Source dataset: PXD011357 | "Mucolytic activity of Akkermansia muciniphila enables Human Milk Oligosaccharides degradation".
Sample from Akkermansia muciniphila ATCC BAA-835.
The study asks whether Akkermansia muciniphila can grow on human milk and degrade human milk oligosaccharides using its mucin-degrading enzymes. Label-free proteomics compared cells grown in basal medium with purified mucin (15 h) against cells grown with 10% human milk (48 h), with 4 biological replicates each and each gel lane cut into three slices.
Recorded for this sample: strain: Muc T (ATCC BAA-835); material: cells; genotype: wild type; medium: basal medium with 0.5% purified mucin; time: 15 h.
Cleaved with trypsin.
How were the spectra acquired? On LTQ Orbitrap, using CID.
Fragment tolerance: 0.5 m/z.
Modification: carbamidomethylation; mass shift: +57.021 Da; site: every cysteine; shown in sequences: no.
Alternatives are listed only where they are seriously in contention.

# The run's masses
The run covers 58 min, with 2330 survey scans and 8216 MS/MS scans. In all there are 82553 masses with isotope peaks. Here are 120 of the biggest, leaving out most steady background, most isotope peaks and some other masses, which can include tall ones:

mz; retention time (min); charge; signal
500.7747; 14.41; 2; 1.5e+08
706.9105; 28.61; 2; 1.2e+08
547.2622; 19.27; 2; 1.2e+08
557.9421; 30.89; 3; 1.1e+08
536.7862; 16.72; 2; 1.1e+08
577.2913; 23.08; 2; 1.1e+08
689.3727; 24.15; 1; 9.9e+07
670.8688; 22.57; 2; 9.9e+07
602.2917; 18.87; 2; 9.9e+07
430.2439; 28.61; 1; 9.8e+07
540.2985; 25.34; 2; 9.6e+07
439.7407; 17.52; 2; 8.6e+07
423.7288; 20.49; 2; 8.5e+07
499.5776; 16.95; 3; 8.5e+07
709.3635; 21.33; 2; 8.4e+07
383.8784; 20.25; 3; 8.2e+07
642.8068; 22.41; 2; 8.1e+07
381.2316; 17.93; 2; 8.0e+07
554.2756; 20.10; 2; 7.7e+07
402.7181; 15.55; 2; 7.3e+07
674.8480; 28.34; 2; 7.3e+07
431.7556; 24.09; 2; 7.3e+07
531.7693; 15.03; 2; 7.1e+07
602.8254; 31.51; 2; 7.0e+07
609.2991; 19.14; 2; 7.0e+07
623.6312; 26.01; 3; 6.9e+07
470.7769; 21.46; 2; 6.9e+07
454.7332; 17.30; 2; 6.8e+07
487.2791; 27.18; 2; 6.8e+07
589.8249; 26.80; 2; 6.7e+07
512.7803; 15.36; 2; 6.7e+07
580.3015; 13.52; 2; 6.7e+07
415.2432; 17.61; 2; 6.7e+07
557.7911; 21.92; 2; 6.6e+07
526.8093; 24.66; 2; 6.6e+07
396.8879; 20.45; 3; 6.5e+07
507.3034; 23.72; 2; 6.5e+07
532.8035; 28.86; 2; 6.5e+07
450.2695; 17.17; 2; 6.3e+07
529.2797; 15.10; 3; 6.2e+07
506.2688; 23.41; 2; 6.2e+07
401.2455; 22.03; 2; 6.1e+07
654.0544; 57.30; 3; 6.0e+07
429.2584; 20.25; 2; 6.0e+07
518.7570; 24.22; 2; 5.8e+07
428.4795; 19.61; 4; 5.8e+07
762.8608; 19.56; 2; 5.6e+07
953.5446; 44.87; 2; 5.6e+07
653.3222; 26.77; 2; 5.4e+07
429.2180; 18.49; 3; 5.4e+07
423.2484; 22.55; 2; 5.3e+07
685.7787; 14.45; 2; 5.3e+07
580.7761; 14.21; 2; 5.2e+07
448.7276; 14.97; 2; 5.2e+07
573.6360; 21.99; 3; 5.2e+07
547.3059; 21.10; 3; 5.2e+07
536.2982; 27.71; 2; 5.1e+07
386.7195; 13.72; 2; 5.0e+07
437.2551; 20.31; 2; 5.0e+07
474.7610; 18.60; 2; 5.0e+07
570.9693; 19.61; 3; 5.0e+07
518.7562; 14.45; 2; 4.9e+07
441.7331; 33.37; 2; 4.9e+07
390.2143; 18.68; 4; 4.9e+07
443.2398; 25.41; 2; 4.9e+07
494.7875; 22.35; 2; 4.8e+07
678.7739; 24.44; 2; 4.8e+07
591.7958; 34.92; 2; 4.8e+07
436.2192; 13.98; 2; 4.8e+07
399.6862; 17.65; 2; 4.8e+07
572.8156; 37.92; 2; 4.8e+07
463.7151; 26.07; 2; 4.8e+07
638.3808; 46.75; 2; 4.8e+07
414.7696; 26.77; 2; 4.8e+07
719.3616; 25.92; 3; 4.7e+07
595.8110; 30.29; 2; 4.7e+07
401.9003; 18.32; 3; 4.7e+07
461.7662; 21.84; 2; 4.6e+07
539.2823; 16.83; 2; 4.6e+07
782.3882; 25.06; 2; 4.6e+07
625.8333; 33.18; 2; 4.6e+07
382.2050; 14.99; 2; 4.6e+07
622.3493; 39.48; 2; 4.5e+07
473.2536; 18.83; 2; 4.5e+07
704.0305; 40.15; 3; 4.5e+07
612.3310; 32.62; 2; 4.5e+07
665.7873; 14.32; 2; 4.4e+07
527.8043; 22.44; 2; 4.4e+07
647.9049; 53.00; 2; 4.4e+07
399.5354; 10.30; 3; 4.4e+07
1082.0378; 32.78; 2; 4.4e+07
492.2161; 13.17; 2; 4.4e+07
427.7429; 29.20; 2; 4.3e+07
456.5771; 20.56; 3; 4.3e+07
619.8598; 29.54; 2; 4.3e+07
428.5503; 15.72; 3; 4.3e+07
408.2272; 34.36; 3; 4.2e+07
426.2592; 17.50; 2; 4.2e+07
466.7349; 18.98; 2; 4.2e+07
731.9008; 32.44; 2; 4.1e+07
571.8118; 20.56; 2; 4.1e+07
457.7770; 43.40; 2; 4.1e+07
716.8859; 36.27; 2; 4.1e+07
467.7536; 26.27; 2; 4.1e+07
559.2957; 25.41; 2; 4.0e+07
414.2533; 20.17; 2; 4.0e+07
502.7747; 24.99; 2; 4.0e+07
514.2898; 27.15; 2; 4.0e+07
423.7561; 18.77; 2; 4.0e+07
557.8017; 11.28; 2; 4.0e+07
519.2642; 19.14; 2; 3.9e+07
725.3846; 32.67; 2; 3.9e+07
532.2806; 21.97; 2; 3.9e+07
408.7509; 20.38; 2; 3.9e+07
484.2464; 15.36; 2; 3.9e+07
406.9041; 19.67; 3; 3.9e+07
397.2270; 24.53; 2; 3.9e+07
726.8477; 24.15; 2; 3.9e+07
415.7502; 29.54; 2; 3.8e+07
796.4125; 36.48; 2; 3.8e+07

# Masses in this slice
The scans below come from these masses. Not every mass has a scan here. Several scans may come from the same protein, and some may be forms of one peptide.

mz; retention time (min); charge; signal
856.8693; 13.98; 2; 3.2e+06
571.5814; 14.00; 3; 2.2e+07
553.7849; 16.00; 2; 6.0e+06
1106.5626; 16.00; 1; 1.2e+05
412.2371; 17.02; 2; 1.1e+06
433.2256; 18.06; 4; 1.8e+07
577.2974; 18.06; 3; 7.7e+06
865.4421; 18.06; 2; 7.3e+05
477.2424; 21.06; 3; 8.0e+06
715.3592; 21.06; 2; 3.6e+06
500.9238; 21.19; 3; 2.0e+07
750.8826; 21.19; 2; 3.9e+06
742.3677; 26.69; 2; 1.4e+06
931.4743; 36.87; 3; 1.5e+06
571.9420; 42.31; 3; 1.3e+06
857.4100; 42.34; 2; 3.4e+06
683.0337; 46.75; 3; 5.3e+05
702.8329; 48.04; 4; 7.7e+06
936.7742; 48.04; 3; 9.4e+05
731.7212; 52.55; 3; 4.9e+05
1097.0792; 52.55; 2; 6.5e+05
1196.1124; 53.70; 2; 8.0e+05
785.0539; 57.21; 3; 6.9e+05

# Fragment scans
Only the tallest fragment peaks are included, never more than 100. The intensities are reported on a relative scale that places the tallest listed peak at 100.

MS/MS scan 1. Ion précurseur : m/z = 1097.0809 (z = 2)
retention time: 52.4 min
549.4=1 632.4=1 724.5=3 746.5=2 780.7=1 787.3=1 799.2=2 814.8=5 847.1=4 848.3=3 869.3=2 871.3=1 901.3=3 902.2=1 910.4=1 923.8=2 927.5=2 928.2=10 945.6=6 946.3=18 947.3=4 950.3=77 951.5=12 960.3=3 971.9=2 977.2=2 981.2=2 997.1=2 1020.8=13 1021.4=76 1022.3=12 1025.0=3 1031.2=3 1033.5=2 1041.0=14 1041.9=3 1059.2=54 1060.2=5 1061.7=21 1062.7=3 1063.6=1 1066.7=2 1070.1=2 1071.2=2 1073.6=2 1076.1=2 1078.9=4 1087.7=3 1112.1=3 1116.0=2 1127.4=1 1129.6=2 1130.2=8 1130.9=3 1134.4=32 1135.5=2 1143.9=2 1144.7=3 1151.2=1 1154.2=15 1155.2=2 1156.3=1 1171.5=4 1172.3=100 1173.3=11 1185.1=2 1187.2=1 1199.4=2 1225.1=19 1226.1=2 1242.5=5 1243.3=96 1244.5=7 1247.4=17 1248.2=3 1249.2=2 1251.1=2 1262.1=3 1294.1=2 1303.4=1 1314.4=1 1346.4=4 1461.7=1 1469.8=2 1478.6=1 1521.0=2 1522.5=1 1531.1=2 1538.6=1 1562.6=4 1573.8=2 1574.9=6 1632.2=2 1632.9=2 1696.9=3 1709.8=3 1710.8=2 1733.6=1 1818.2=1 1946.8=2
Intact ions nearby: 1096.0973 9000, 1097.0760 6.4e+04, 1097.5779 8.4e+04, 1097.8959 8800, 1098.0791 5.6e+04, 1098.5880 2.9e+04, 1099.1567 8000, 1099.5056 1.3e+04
Fragment annotation: 950.3 y8; 1021.4 y9; 1134.4 y10; 1247.4 y11; 1346.4 y12; 1562.6 y14; 1709.8 y15; 847.1 b8; 946.3 b9; 1059.2 b10; 1172.3 b11; 1243.3 b12; 928.2 b9-H2O; 951.5 y8 iso1; 1022.3 y9 iso1; 1060.2 b10 iso1; 1135.5 y10 iso1; 1173.3 b11 iso1; 1244.5 b12 iso1; 1248.2 y11 iso1; 1710.8 y15 iso1
Ranking: {"VLSAIFTDVIIAPEYDAEAR": "99%"}

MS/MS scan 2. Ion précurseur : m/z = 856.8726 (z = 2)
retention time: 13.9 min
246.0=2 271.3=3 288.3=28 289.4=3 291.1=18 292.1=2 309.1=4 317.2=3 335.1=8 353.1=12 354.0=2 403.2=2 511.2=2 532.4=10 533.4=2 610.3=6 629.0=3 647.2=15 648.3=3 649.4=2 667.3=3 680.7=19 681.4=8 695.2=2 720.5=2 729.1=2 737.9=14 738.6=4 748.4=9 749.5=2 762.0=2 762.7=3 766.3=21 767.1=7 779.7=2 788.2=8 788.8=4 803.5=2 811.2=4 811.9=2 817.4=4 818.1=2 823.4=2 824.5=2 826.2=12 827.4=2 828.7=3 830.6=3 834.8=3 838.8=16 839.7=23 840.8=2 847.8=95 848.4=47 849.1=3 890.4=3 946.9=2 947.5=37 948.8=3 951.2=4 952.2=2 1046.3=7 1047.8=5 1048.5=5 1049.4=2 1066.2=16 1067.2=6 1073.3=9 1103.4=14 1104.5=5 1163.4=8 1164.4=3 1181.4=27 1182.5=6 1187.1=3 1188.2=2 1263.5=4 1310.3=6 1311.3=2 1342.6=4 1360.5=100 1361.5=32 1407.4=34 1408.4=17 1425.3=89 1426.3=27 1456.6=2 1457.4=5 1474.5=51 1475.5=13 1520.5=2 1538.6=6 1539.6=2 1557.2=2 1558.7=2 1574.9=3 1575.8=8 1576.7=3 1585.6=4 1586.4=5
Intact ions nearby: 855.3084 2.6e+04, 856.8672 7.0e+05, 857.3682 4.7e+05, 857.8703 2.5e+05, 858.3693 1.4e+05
Fragment annotation: 288.3 y2; 403.2 y3; 532.4 y4; 647.2 y5; 890.4 y7; 947.5 y8; 1046.3 y9; 1103.4 y10; 1263.5 y11; 1360.5 y12; 680.7 y12++; 1474.5 y13; 737.9 y13++; 1575.8 y14; 788.2 y14++; 353.1 b3; 610.3 b5; 667.3 b6; 766.3 b7; 823.4 b8; 951.2 b9; 1066.2 b10; 1181.4 b11; 1310.3 b12; 1425.3 b13; 1538.6 b14; 1342.6 y12-H2O; 1456.6 y13-H2O; 335.1 b3-H2O; 748.4 b7-H2O; 1163.4 b11-H2O; 1407.4 b13-H2O; 1520.5 b14-H2O; 847.8 prec-H2O++; 354.0 b3 iso1; 533.4 y4 iso1; 648.3 y5 iso1; 749.5 b7-H2O iso1; 767.1 b7 iso1; 952.2 b9 iso1; 1067.2 b10 iso1; 1104.5 y10 iso1; 1182.5 b11 iso1; 1311.3 b12 iso1; 1361.5 y12 iso1; 1426.3 b13 iso1; 1475.5 y13 iso1; 1539.6 b14 iso1; 1576.7 y14 iso1
Ranking: {"HTNPCGVGQDDEDLR": "99%"}

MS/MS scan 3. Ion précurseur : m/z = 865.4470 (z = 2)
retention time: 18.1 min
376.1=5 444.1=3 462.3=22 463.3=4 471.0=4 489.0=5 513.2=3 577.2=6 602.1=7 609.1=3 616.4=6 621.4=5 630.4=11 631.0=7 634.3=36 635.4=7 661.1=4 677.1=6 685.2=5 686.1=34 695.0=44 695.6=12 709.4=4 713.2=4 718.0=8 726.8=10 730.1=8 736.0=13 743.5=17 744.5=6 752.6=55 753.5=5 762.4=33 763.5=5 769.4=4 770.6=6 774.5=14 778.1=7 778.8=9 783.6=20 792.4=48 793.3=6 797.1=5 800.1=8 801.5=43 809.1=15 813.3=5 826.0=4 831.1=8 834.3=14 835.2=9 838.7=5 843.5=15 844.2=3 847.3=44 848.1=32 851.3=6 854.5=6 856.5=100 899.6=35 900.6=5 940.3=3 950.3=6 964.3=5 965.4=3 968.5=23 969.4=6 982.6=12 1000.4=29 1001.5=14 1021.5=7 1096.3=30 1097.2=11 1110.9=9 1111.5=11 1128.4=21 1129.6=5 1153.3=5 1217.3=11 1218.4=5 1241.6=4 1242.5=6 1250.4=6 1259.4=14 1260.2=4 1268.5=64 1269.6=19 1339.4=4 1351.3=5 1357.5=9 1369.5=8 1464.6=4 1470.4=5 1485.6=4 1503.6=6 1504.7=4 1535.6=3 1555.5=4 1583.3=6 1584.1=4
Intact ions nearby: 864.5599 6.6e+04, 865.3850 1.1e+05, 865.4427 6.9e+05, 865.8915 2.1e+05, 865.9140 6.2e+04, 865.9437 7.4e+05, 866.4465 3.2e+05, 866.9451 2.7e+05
Fragment annotation: 462.3 y4; 577.2 y5; 634.3 y6; 762.4 y7; 899.6 y8; 1000.4 y9; 1128.4 y10; 1259.4 y11; 630.4 y11++; 695.0 y12++; 1503.6 y13; 752.6 y13++; 809.1 y14++; 602.1 b5; 730.1 b6; 831.1 b7; 968.5 b8; 1096.3 b9; 1153.3 b10; 1268.5 b11; 1369.5 b12; 736.0 b13++; 792.4 b14++; 444.1 y4-H2O; 982.6 y9-H2O; 1111.5 y10-NH3; 1241.6 y11-H2O; 1242.5 y11-NH3; 1485.6 y13-H2O; 743.5 y13-H2O++; 713.2 b6-NH3; 813.3 b7-H2O; 950.3 b8-H2O; 1250.4 b11-H2O; 856.5 prec-H2O++; 463.3 y4 iso1; 635.4 y6 iso1; 763.5 y7 iso1; 900.6 y8 iso1; 969.4 b8 iso1; 1001.5 y9 iso1; 1097.2 b9 iso1; 1129.6 y10 iso1; 1269.6 b11 iso1; 1504.7 y13 iso1
Ranking: {"ILDEMQTHKGDTTLK": "99%"}

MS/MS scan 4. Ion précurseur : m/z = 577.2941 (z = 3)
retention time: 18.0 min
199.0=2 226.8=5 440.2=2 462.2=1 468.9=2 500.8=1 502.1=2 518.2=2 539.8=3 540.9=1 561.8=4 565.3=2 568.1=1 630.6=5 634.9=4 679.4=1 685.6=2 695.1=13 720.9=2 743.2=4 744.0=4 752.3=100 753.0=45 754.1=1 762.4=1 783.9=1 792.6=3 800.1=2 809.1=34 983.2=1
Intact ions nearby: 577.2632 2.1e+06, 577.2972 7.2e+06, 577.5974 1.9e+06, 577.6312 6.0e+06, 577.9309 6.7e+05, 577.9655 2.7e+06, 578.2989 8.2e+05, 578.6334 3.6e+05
Same neutral mass as scan 3, in a different charge state and at about the same time. The peaks in common include that scan's b14++, y7, y11++, y12++, y13++ and y14++.
Fragment annotation: 762.4 y7; 565.3 y10++; 630.6 y11++; 695.1 y12++; 752.3 y13++; 809.1 y14++; 634.9 b11++; 792.6 b14++; 743.2 y13-H2O++
Ranking: {"ILDEMQTHKGDTTLK": "90%"}

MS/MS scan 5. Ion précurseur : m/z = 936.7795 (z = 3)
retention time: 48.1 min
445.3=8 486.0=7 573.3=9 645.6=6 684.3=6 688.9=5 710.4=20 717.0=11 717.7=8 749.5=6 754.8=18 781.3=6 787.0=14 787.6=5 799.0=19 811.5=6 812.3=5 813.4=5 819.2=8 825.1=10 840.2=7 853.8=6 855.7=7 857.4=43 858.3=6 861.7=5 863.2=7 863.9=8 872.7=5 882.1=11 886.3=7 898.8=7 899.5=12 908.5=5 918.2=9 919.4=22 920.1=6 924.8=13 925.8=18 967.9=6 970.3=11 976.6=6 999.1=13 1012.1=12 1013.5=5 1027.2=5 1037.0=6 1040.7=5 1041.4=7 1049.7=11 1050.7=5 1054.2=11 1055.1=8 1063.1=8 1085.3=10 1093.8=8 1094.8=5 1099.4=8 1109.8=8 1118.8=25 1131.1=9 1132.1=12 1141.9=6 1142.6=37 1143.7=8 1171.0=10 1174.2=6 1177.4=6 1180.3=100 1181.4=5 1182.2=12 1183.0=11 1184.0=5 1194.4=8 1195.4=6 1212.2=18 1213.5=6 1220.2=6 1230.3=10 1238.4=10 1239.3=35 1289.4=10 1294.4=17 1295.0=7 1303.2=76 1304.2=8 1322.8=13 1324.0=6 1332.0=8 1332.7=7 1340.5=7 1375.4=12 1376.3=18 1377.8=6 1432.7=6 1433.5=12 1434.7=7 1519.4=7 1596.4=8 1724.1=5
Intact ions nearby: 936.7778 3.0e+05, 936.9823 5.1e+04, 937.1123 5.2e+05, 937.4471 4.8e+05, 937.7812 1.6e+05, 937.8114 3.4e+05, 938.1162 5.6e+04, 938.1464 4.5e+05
Fragment annotation: 445.3 y4; 573.3 y5; 710.4 y6; 857.4 y7; 970.3 y8; 1085.3 y9; 1142.6 y10; 1289.4 y11; 1376.3 y12; 688.9 y12++; 1433.5 y13; 1596.4 y14; 799.0 y14++; 898.8 y16++; 999.1 y18++; 1063.1 y19++; 754.8 y20+++; 1180.3 y21++; 787.0 y21+++; 812.3 b7; 1012.1 b9; 1099.4 b10; 1212.2 b11; 1375.4 b12; 1519.4 b14; 1049.7 b19++; 1118.8 b20++; 1182.2 b21++; 1239.3 b22++; 1303.2 b23++; 1171.0 y21-H2O++; 1194.4 b11-H2O; 717.0 b13++ or y13++; 858.3 y7 iso1; 1143.7 y10 iso1; 1434.7 y13 iso1
Ranking: {"YGDNPHQEASLYGSFGDIFHQLQGK": "90%"}

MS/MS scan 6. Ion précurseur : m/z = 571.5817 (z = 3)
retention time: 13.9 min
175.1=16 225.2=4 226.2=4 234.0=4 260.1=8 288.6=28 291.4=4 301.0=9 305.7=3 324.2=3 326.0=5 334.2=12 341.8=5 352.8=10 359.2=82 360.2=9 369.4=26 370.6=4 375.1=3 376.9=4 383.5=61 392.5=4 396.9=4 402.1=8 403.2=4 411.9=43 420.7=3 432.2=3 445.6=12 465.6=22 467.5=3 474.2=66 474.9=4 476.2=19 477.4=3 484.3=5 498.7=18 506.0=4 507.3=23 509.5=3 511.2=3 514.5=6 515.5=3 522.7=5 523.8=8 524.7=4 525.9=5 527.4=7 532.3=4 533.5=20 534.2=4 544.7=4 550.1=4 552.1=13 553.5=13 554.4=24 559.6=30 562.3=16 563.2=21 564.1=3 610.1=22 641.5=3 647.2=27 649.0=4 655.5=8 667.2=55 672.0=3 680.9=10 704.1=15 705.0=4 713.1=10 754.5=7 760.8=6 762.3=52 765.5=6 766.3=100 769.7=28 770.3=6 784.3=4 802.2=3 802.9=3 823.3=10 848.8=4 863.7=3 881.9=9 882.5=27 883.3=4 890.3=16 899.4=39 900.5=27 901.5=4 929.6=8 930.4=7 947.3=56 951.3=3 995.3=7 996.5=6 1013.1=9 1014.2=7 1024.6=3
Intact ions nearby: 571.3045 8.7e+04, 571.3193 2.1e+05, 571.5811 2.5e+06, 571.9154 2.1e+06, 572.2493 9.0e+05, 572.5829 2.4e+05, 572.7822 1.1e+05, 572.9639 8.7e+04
Same neutral mass as scan 2, in a different charge state and at about the same time. Recurring here: that scan's b7, b8, b9, y4, y5, y7, y8 and y12++.
Fragment annotation: 175.1 y1; 532.3 y4; 647.2 y5; 762.3 y6; 890.3 y7; 445.6 y7++; 947.3 y8; 474.2 y8++; 523.8 y9++; 552.1 y10++; 680.9 y12++; 610.1 b5; 667.2 b6; 334.2 b6++; 766.3 b7; 383.5 b7++; 823.3 b8; 411.9 b8++; 951.3 b9; 476.2 b9++; 713.1 b13++; 769.7 b14++
Ranking: {"HTNPCGVGQDDEDLR": "99%"}

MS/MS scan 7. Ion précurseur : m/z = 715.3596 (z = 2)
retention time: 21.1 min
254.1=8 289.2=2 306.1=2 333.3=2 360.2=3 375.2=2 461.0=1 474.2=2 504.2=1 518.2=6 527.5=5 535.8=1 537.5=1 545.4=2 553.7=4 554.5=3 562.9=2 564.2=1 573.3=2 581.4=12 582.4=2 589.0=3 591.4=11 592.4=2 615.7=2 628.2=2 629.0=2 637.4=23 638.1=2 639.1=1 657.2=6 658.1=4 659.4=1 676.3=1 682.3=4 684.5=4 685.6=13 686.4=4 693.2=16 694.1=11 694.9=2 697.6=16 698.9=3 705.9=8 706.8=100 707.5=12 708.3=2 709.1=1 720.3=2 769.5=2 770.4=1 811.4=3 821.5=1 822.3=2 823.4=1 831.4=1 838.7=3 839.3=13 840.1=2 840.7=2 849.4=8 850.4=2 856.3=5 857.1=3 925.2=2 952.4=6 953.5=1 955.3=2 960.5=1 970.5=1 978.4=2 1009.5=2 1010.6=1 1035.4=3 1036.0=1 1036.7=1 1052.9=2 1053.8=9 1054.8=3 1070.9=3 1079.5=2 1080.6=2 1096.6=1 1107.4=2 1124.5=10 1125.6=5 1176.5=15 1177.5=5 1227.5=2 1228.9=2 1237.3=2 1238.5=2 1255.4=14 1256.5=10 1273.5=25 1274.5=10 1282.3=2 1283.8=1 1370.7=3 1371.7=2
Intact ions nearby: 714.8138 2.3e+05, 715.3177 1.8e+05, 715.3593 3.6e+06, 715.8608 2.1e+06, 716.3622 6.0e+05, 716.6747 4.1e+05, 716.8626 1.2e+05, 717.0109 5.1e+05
Fragment annotation: 591.4 y5; 849.4 y7; 1176.5 y10; 589.0 y10++; 1273.5 y11; 637.4 y11++; 254.1 b2; 581.4 b5; 839.3 b7; 952.4 b8; 1124.5 b10; 1255.4 b11; 360.2 y3-NH3; 693.2 b6-NH3; 822.3 b7-NH3; 1035.4 b9-H2O; 1107.4 b10-NH3; 682.3 a6; 811.4 a7; 1227.5 a11; 706.8 prec-H2O++; 582.4 b5 iso1; 592.4 y5 iso1; 823.4 b7-NH3 iso1; 850.4 y7 iso1; 953.5 b8 iso1; 1125.6 b10 iso1; 1177.5 y10 iso1; 1256.5 b11 iso1; 1274.5 y11 iso1
Ranking: {"RPPTEEELTAMR": "99%"}

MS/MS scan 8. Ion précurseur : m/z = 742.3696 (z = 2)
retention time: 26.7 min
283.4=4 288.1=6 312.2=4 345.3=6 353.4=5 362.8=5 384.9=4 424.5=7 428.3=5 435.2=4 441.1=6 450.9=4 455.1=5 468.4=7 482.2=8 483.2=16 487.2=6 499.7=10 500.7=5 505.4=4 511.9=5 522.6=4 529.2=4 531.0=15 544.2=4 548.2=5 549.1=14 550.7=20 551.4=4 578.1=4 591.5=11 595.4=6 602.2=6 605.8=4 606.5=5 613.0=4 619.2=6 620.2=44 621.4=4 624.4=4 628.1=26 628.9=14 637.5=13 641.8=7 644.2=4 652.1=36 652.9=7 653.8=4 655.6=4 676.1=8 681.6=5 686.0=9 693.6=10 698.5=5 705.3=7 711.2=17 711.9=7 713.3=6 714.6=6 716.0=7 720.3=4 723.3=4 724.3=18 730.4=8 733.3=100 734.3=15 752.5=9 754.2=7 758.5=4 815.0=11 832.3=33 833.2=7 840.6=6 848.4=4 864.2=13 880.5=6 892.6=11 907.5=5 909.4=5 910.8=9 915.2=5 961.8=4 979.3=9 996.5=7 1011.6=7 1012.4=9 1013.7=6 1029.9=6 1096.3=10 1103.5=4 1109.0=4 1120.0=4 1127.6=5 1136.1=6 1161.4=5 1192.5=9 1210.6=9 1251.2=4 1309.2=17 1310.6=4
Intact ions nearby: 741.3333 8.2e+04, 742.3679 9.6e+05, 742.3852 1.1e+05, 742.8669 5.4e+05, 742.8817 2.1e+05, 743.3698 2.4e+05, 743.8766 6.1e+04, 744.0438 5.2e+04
Fragment annotation: 652.1 y6; 637.5 y12++; 435.2 b4; 549.1 b5; 620.2 b6; 832.3 b8; 979.3 b9; 487.2 y5-H2O; 531.0 b5-H2O; 602.2 b6-H2O; 833.2 b8 iso1
Ranking: {"[-17.0265]-QVHSNAIVFGGTDR": "99%"}

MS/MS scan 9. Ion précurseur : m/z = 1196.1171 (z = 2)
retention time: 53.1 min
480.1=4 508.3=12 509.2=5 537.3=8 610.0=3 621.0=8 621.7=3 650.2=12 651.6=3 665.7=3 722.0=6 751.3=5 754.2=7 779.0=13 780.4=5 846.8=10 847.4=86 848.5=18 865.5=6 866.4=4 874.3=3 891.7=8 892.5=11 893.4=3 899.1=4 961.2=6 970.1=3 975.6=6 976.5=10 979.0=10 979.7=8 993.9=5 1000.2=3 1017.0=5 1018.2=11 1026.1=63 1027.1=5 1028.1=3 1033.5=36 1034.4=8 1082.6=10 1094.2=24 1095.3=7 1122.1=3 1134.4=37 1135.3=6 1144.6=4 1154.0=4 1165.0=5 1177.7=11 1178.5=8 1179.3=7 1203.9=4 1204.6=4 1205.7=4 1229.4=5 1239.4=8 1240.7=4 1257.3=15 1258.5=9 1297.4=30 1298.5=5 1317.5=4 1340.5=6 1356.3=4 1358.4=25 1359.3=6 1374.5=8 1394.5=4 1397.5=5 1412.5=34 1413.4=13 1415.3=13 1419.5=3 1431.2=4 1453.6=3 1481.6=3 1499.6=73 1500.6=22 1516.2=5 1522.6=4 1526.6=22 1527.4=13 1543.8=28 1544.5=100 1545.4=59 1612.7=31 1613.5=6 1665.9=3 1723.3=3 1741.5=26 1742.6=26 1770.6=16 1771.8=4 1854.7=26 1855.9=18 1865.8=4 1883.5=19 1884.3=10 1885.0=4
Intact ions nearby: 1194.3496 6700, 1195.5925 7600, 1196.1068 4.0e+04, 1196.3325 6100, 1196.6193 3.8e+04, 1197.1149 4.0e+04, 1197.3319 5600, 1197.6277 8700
Fragment annotation: 508.3 y4; 621.0 y5; 847.4 y7; 976.5 y8; 1033.5 y9; 1134.4 y10; 1297.4 y11; 1412.5 y12; 1499.6 y13; 1612.7 y14; 1741.5 y15; 1854.7 y16; 1026.1 y18++; 1082.6 y19++; 537.3 b6; 650.2 b7; 779.0 b8; 892.5 b9; 1094.2 b11; 1257.3 b12; 1358.4 b13; 1415.3 b14; 1544.5 b15; 1770.6 b17; 1883.5 b18; 1394.5 y12-H2O; 874.3 b9-H2O; 1239.4 b12-H2O; 1340.5 b13-H2O; 1397.5 b14-H2O; 1526.6 b15-H2O; 1865.8 b18-H2O; 751.3 a8; 848.5 y7 iso1; 893.4 b9 iso1; 1034.4 y9 iso1; 1095.3 b11 iso1; 1135.3 y10 iso1; 1298.5 y11 iso1; 1359.3 b13 iso1; 1413.4 y12 iso1; 1500.6 y13 iso1; 1545.4 b15 iso1; 1613.5 y14 iso1; 1742.6 y15 iso1; 1884.3 b18 iso1
Ranking: {"GLGLPVIEISDYTGEPELFEGR": "90%"}

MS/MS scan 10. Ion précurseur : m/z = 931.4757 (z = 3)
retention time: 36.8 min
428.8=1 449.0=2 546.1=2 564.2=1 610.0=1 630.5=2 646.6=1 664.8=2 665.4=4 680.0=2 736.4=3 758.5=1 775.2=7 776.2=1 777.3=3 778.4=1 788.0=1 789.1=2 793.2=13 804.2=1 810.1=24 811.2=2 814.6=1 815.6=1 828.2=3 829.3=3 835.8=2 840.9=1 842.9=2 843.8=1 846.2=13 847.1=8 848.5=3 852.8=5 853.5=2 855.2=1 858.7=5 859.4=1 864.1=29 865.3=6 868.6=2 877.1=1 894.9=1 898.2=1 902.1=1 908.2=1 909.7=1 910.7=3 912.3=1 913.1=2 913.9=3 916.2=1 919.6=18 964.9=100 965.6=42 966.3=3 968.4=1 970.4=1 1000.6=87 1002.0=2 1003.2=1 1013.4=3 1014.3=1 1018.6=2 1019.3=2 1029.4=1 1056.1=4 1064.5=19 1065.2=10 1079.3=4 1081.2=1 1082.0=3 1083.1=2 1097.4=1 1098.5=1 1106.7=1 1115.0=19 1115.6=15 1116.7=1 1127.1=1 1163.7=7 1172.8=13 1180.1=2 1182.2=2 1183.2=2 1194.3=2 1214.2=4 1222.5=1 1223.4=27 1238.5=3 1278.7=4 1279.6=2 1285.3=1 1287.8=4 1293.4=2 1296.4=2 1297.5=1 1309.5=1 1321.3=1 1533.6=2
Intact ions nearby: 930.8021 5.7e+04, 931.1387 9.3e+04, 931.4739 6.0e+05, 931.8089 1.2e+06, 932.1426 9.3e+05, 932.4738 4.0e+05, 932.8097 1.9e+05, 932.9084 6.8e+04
Fragment annotation: 736.4 y13++; 964.9 y18++; 1064.5 y20++; 1115.0 y21++; 1172.8 y22++; 1223.4 y23++; 1287.8 y24++; 858.7 y24+++; 864.1 b8; 846.2 b8-H2O; 1180.1 b22-H2O++; 793.2 y7 or b7; 810.1 y23-NH3+++ or y23-H2O+++; 1000.6 y19++ or b19++; 865.3 b8 iso1
Ranking: {"AFETDTQAPFGGVIVVNRPM[+15.9949]TEGLAR": "95%"}

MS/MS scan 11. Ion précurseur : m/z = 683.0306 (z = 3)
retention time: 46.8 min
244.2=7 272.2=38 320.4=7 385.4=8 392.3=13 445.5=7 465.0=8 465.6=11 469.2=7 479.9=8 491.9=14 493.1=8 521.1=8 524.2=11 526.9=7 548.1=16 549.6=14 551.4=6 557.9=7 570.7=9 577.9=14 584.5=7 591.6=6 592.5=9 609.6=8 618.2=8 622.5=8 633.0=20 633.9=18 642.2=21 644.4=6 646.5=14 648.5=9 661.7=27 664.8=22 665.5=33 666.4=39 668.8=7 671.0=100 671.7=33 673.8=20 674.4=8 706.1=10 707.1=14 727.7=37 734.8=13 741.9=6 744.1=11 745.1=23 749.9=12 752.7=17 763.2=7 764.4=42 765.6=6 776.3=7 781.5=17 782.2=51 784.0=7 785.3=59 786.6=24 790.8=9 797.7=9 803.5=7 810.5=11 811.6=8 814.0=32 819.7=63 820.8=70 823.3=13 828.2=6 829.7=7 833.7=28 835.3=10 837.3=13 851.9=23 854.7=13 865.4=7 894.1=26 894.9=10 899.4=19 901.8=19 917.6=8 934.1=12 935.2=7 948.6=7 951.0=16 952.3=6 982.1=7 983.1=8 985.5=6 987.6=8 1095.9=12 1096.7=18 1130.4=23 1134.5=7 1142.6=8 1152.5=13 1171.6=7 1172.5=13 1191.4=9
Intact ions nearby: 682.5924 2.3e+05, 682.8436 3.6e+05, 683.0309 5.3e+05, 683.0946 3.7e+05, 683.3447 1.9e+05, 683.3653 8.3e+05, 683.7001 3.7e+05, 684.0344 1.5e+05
Fragment annotation: 764.4 y8; 865.4 y9; 491.9 b9++; 642.2 b12++; 671.0 b13++; 749.9 b15++; 785.3 b16++; 820.8 b17++; 951.0 b19++; 765.6 y8 iso1
Ranking: {"GLHEFGVELISTGGTAAFLK": "75%"}

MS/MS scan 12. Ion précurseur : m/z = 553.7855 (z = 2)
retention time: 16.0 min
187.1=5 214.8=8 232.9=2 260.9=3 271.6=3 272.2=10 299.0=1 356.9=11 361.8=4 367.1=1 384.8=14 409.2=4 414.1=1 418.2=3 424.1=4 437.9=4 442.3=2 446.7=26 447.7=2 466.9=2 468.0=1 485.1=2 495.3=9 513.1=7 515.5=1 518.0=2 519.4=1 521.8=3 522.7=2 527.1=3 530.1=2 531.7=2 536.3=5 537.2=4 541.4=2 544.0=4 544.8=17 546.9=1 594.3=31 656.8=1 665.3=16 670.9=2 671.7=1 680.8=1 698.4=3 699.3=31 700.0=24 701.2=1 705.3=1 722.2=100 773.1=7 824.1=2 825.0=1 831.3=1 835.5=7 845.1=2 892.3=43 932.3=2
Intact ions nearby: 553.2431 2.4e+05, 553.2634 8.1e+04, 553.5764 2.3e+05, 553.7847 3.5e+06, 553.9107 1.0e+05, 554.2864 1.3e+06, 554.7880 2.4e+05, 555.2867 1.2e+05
Fragment annotation: 409.2 y3; 594.3 y5; 665.3 y6; 722.2 y7; 361.8 y7++; 835.5 y8; 418.2 y8++; 892.3 y9; 446.7 y9++; 272.2 b3; 442.3 b5; 513.1 b6; 698.4 b8; 495.3 b6-H2O; 187.1 a2; 544.8 prec-H2O++
Ranking: {"TLGIGAGQM[+15.9949]SR": "99%"}

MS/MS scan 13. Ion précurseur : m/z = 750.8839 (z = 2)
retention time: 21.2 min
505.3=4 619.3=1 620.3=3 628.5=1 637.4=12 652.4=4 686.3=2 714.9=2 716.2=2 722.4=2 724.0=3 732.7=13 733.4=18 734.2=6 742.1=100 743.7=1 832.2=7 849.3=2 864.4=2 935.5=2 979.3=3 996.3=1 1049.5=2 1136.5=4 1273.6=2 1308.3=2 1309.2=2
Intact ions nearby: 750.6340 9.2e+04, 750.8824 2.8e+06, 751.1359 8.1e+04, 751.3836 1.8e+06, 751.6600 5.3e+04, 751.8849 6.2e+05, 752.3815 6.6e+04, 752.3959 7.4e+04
Fragment annotation: 505.3 y5; 652.4 y6; 864.4 y8; 1136.5 y11; 620.3 b6-NH3; 832.2 b8-NH3; 979.3 b9-NH3; 637.4 b6 or y12++; 733.4 b7-NH3 or y7-H2O; 742.1 prec-H2O++
Ranking: {"QVHSNAIVFGGTDR": "99%"}

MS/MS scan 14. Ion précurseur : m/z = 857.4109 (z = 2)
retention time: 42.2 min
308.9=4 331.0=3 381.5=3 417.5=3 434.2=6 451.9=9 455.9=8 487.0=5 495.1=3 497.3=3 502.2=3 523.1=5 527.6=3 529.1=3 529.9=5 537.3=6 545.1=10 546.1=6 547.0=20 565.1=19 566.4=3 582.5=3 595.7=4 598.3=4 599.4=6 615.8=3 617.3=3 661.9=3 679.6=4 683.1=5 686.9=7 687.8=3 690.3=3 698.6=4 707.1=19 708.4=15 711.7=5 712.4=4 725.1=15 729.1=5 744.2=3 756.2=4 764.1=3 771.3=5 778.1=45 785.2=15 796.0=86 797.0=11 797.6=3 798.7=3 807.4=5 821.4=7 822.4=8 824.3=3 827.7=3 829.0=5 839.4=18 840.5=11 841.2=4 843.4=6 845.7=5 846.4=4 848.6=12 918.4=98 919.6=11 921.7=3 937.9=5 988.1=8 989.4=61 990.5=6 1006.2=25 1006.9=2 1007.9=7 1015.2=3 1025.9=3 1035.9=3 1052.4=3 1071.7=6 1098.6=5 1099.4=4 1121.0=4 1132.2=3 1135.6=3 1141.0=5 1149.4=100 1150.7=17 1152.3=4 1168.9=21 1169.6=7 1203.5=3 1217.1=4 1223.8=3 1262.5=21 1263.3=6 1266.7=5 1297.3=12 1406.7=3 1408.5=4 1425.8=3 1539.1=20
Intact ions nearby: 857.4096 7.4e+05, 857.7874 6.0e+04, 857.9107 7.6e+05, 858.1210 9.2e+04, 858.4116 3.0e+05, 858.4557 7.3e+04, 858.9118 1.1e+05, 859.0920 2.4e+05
Fragment annotation: 545.1 y4; 821.4 y6; 918.4 y7; 989.4 y8; 495.1 y8++; 1149.4 y9; 1262.5 y10; 711.7 y11++; 785.2 y12++; 451.9 b4; 565.1 b5; 725.1 b6; 796.0 b7; 1006.2 b9; 1297.3 b11; 690.3 y5-H2O; 547.0 b5-H2O; 707.1 b6-H2O; 778.1 b7-H2O; 988.1 b9-H2O; 1408.5 b12-H2O; 797.0 b7 iso1; 919.6 y7 iso1; 990.5 y8 iso1; 1263.3 y10 iso1
Ranking: {"GSFCICAPLYQELR": "99%"}

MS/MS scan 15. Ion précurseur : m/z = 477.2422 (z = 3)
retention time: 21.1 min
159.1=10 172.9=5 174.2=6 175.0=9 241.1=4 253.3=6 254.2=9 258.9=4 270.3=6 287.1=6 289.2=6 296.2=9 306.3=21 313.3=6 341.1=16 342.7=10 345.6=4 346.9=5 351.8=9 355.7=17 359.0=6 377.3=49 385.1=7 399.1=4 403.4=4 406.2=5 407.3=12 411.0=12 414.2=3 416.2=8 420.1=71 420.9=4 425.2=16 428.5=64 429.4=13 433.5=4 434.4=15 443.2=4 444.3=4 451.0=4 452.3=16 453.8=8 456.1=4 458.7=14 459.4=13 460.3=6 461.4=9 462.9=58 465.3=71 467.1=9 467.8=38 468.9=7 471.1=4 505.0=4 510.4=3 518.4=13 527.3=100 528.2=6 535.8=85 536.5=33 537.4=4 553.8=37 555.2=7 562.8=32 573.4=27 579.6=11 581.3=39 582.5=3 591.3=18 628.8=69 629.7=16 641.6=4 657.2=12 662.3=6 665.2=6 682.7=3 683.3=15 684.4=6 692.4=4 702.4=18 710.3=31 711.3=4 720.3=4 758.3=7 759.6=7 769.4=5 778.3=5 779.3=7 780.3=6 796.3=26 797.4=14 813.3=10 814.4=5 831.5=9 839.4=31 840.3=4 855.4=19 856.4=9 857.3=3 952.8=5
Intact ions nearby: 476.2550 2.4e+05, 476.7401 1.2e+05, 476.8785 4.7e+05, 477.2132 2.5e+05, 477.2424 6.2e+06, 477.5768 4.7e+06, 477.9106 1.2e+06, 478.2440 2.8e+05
Same neutral mass as scan 7, at another charge and at about the same time. Recurring here: that scan's b2, b5, b7 and y5.
Fragment annotation: 175.0 y1; 306.3 y2; 377.3 y3; 591.3 y5; 296.2 y5++; 720.3 y6; 425.2 y7++; 254.2 b2; 452.3 b4; 581.3 b5; 710.3 b6; 355.7 b6++; 839.4 b7; 420.1 b7++; 527.3 b9++; 562.8 b10++; 573.4 y5-H2O; 702.4 y6-H2O; 351.8 y6-H2O++; 692.4 b6-H2O; 467.8 b8-H2O++; 518.4 b9-H2O++; 553.8 b10-H2O++; 711.3 b6 iso1; 840.3 b7 iso1
Ranking: {"RPPTEEELTAMR": "99%"}

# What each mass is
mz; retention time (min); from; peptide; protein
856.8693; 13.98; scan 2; HTNPCGVGQDDEDLR; purH
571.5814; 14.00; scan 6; HTNPCGVGQDDEDLR; purH
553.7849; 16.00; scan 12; TLGIGAGQM[+15.9949]SR; purH
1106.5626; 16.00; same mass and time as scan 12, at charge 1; TLGIGAGQM[+15.9949]SR; purH
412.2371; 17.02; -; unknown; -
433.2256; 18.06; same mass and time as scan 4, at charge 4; ILDEMQTHKGDTTLK; purH
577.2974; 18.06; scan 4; ILDEMQTHKGDTTLK; purH
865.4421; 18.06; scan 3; ILDEMQTHKGDTTLK; purH
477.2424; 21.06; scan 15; RPPTEEELTAMR; purH
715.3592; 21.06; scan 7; RPPTEEELTAMR; purH
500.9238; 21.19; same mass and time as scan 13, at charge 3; QVHSNAIVFGGTDR; purH
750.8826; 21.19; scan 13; QVHSNAIVFGGTDR; purH
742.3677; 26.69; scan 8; [-17.0265]-QVHSNAIVFGGTDR; purH
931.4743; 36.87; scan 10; AFETDTQAPFGGVIVVNRPM[+15.9949]TEGLAR; purH
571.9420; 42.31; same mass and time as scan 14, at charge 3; GSFCICAPLYQELR; purH
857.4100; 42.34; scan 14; GSFCICAPLYQELR; purH
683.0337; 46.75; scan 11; GLHEFGVELISTGGTAAFLK (uncertain); purH, if the peptide is right
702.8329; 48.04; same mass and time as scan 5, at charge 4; YGDNPHQEASLYGSFGDIFHQLQGK; purH
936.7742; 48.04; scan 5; YGDNPHQEASLYGSFGDIFHQLQGK; purH
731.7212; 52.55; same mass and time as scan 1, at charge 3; VLSAIFTDVIIAPEYDAEAR; purH
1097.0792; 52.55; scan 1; VLSAIFTDVIIAPEYDAEAR; purH
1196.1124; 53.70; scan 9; GLGLPVIEISDYTGEPELFEGR; purH
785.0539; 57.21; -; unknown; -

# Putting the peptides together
- Scans 1, 2, 3, 4, 5, 6, 7, 8, 9, 10, 12, 13, 14 and 15: 10 peptides of Bifunctional purine biosynthesis protein PurH (purH, B2URE6). These scans cover residues 42-63, 154-168, 202-240, 270-284, 290-335, 393-404 and 412-436 of its 515 residues. Scan 11 may belong here too.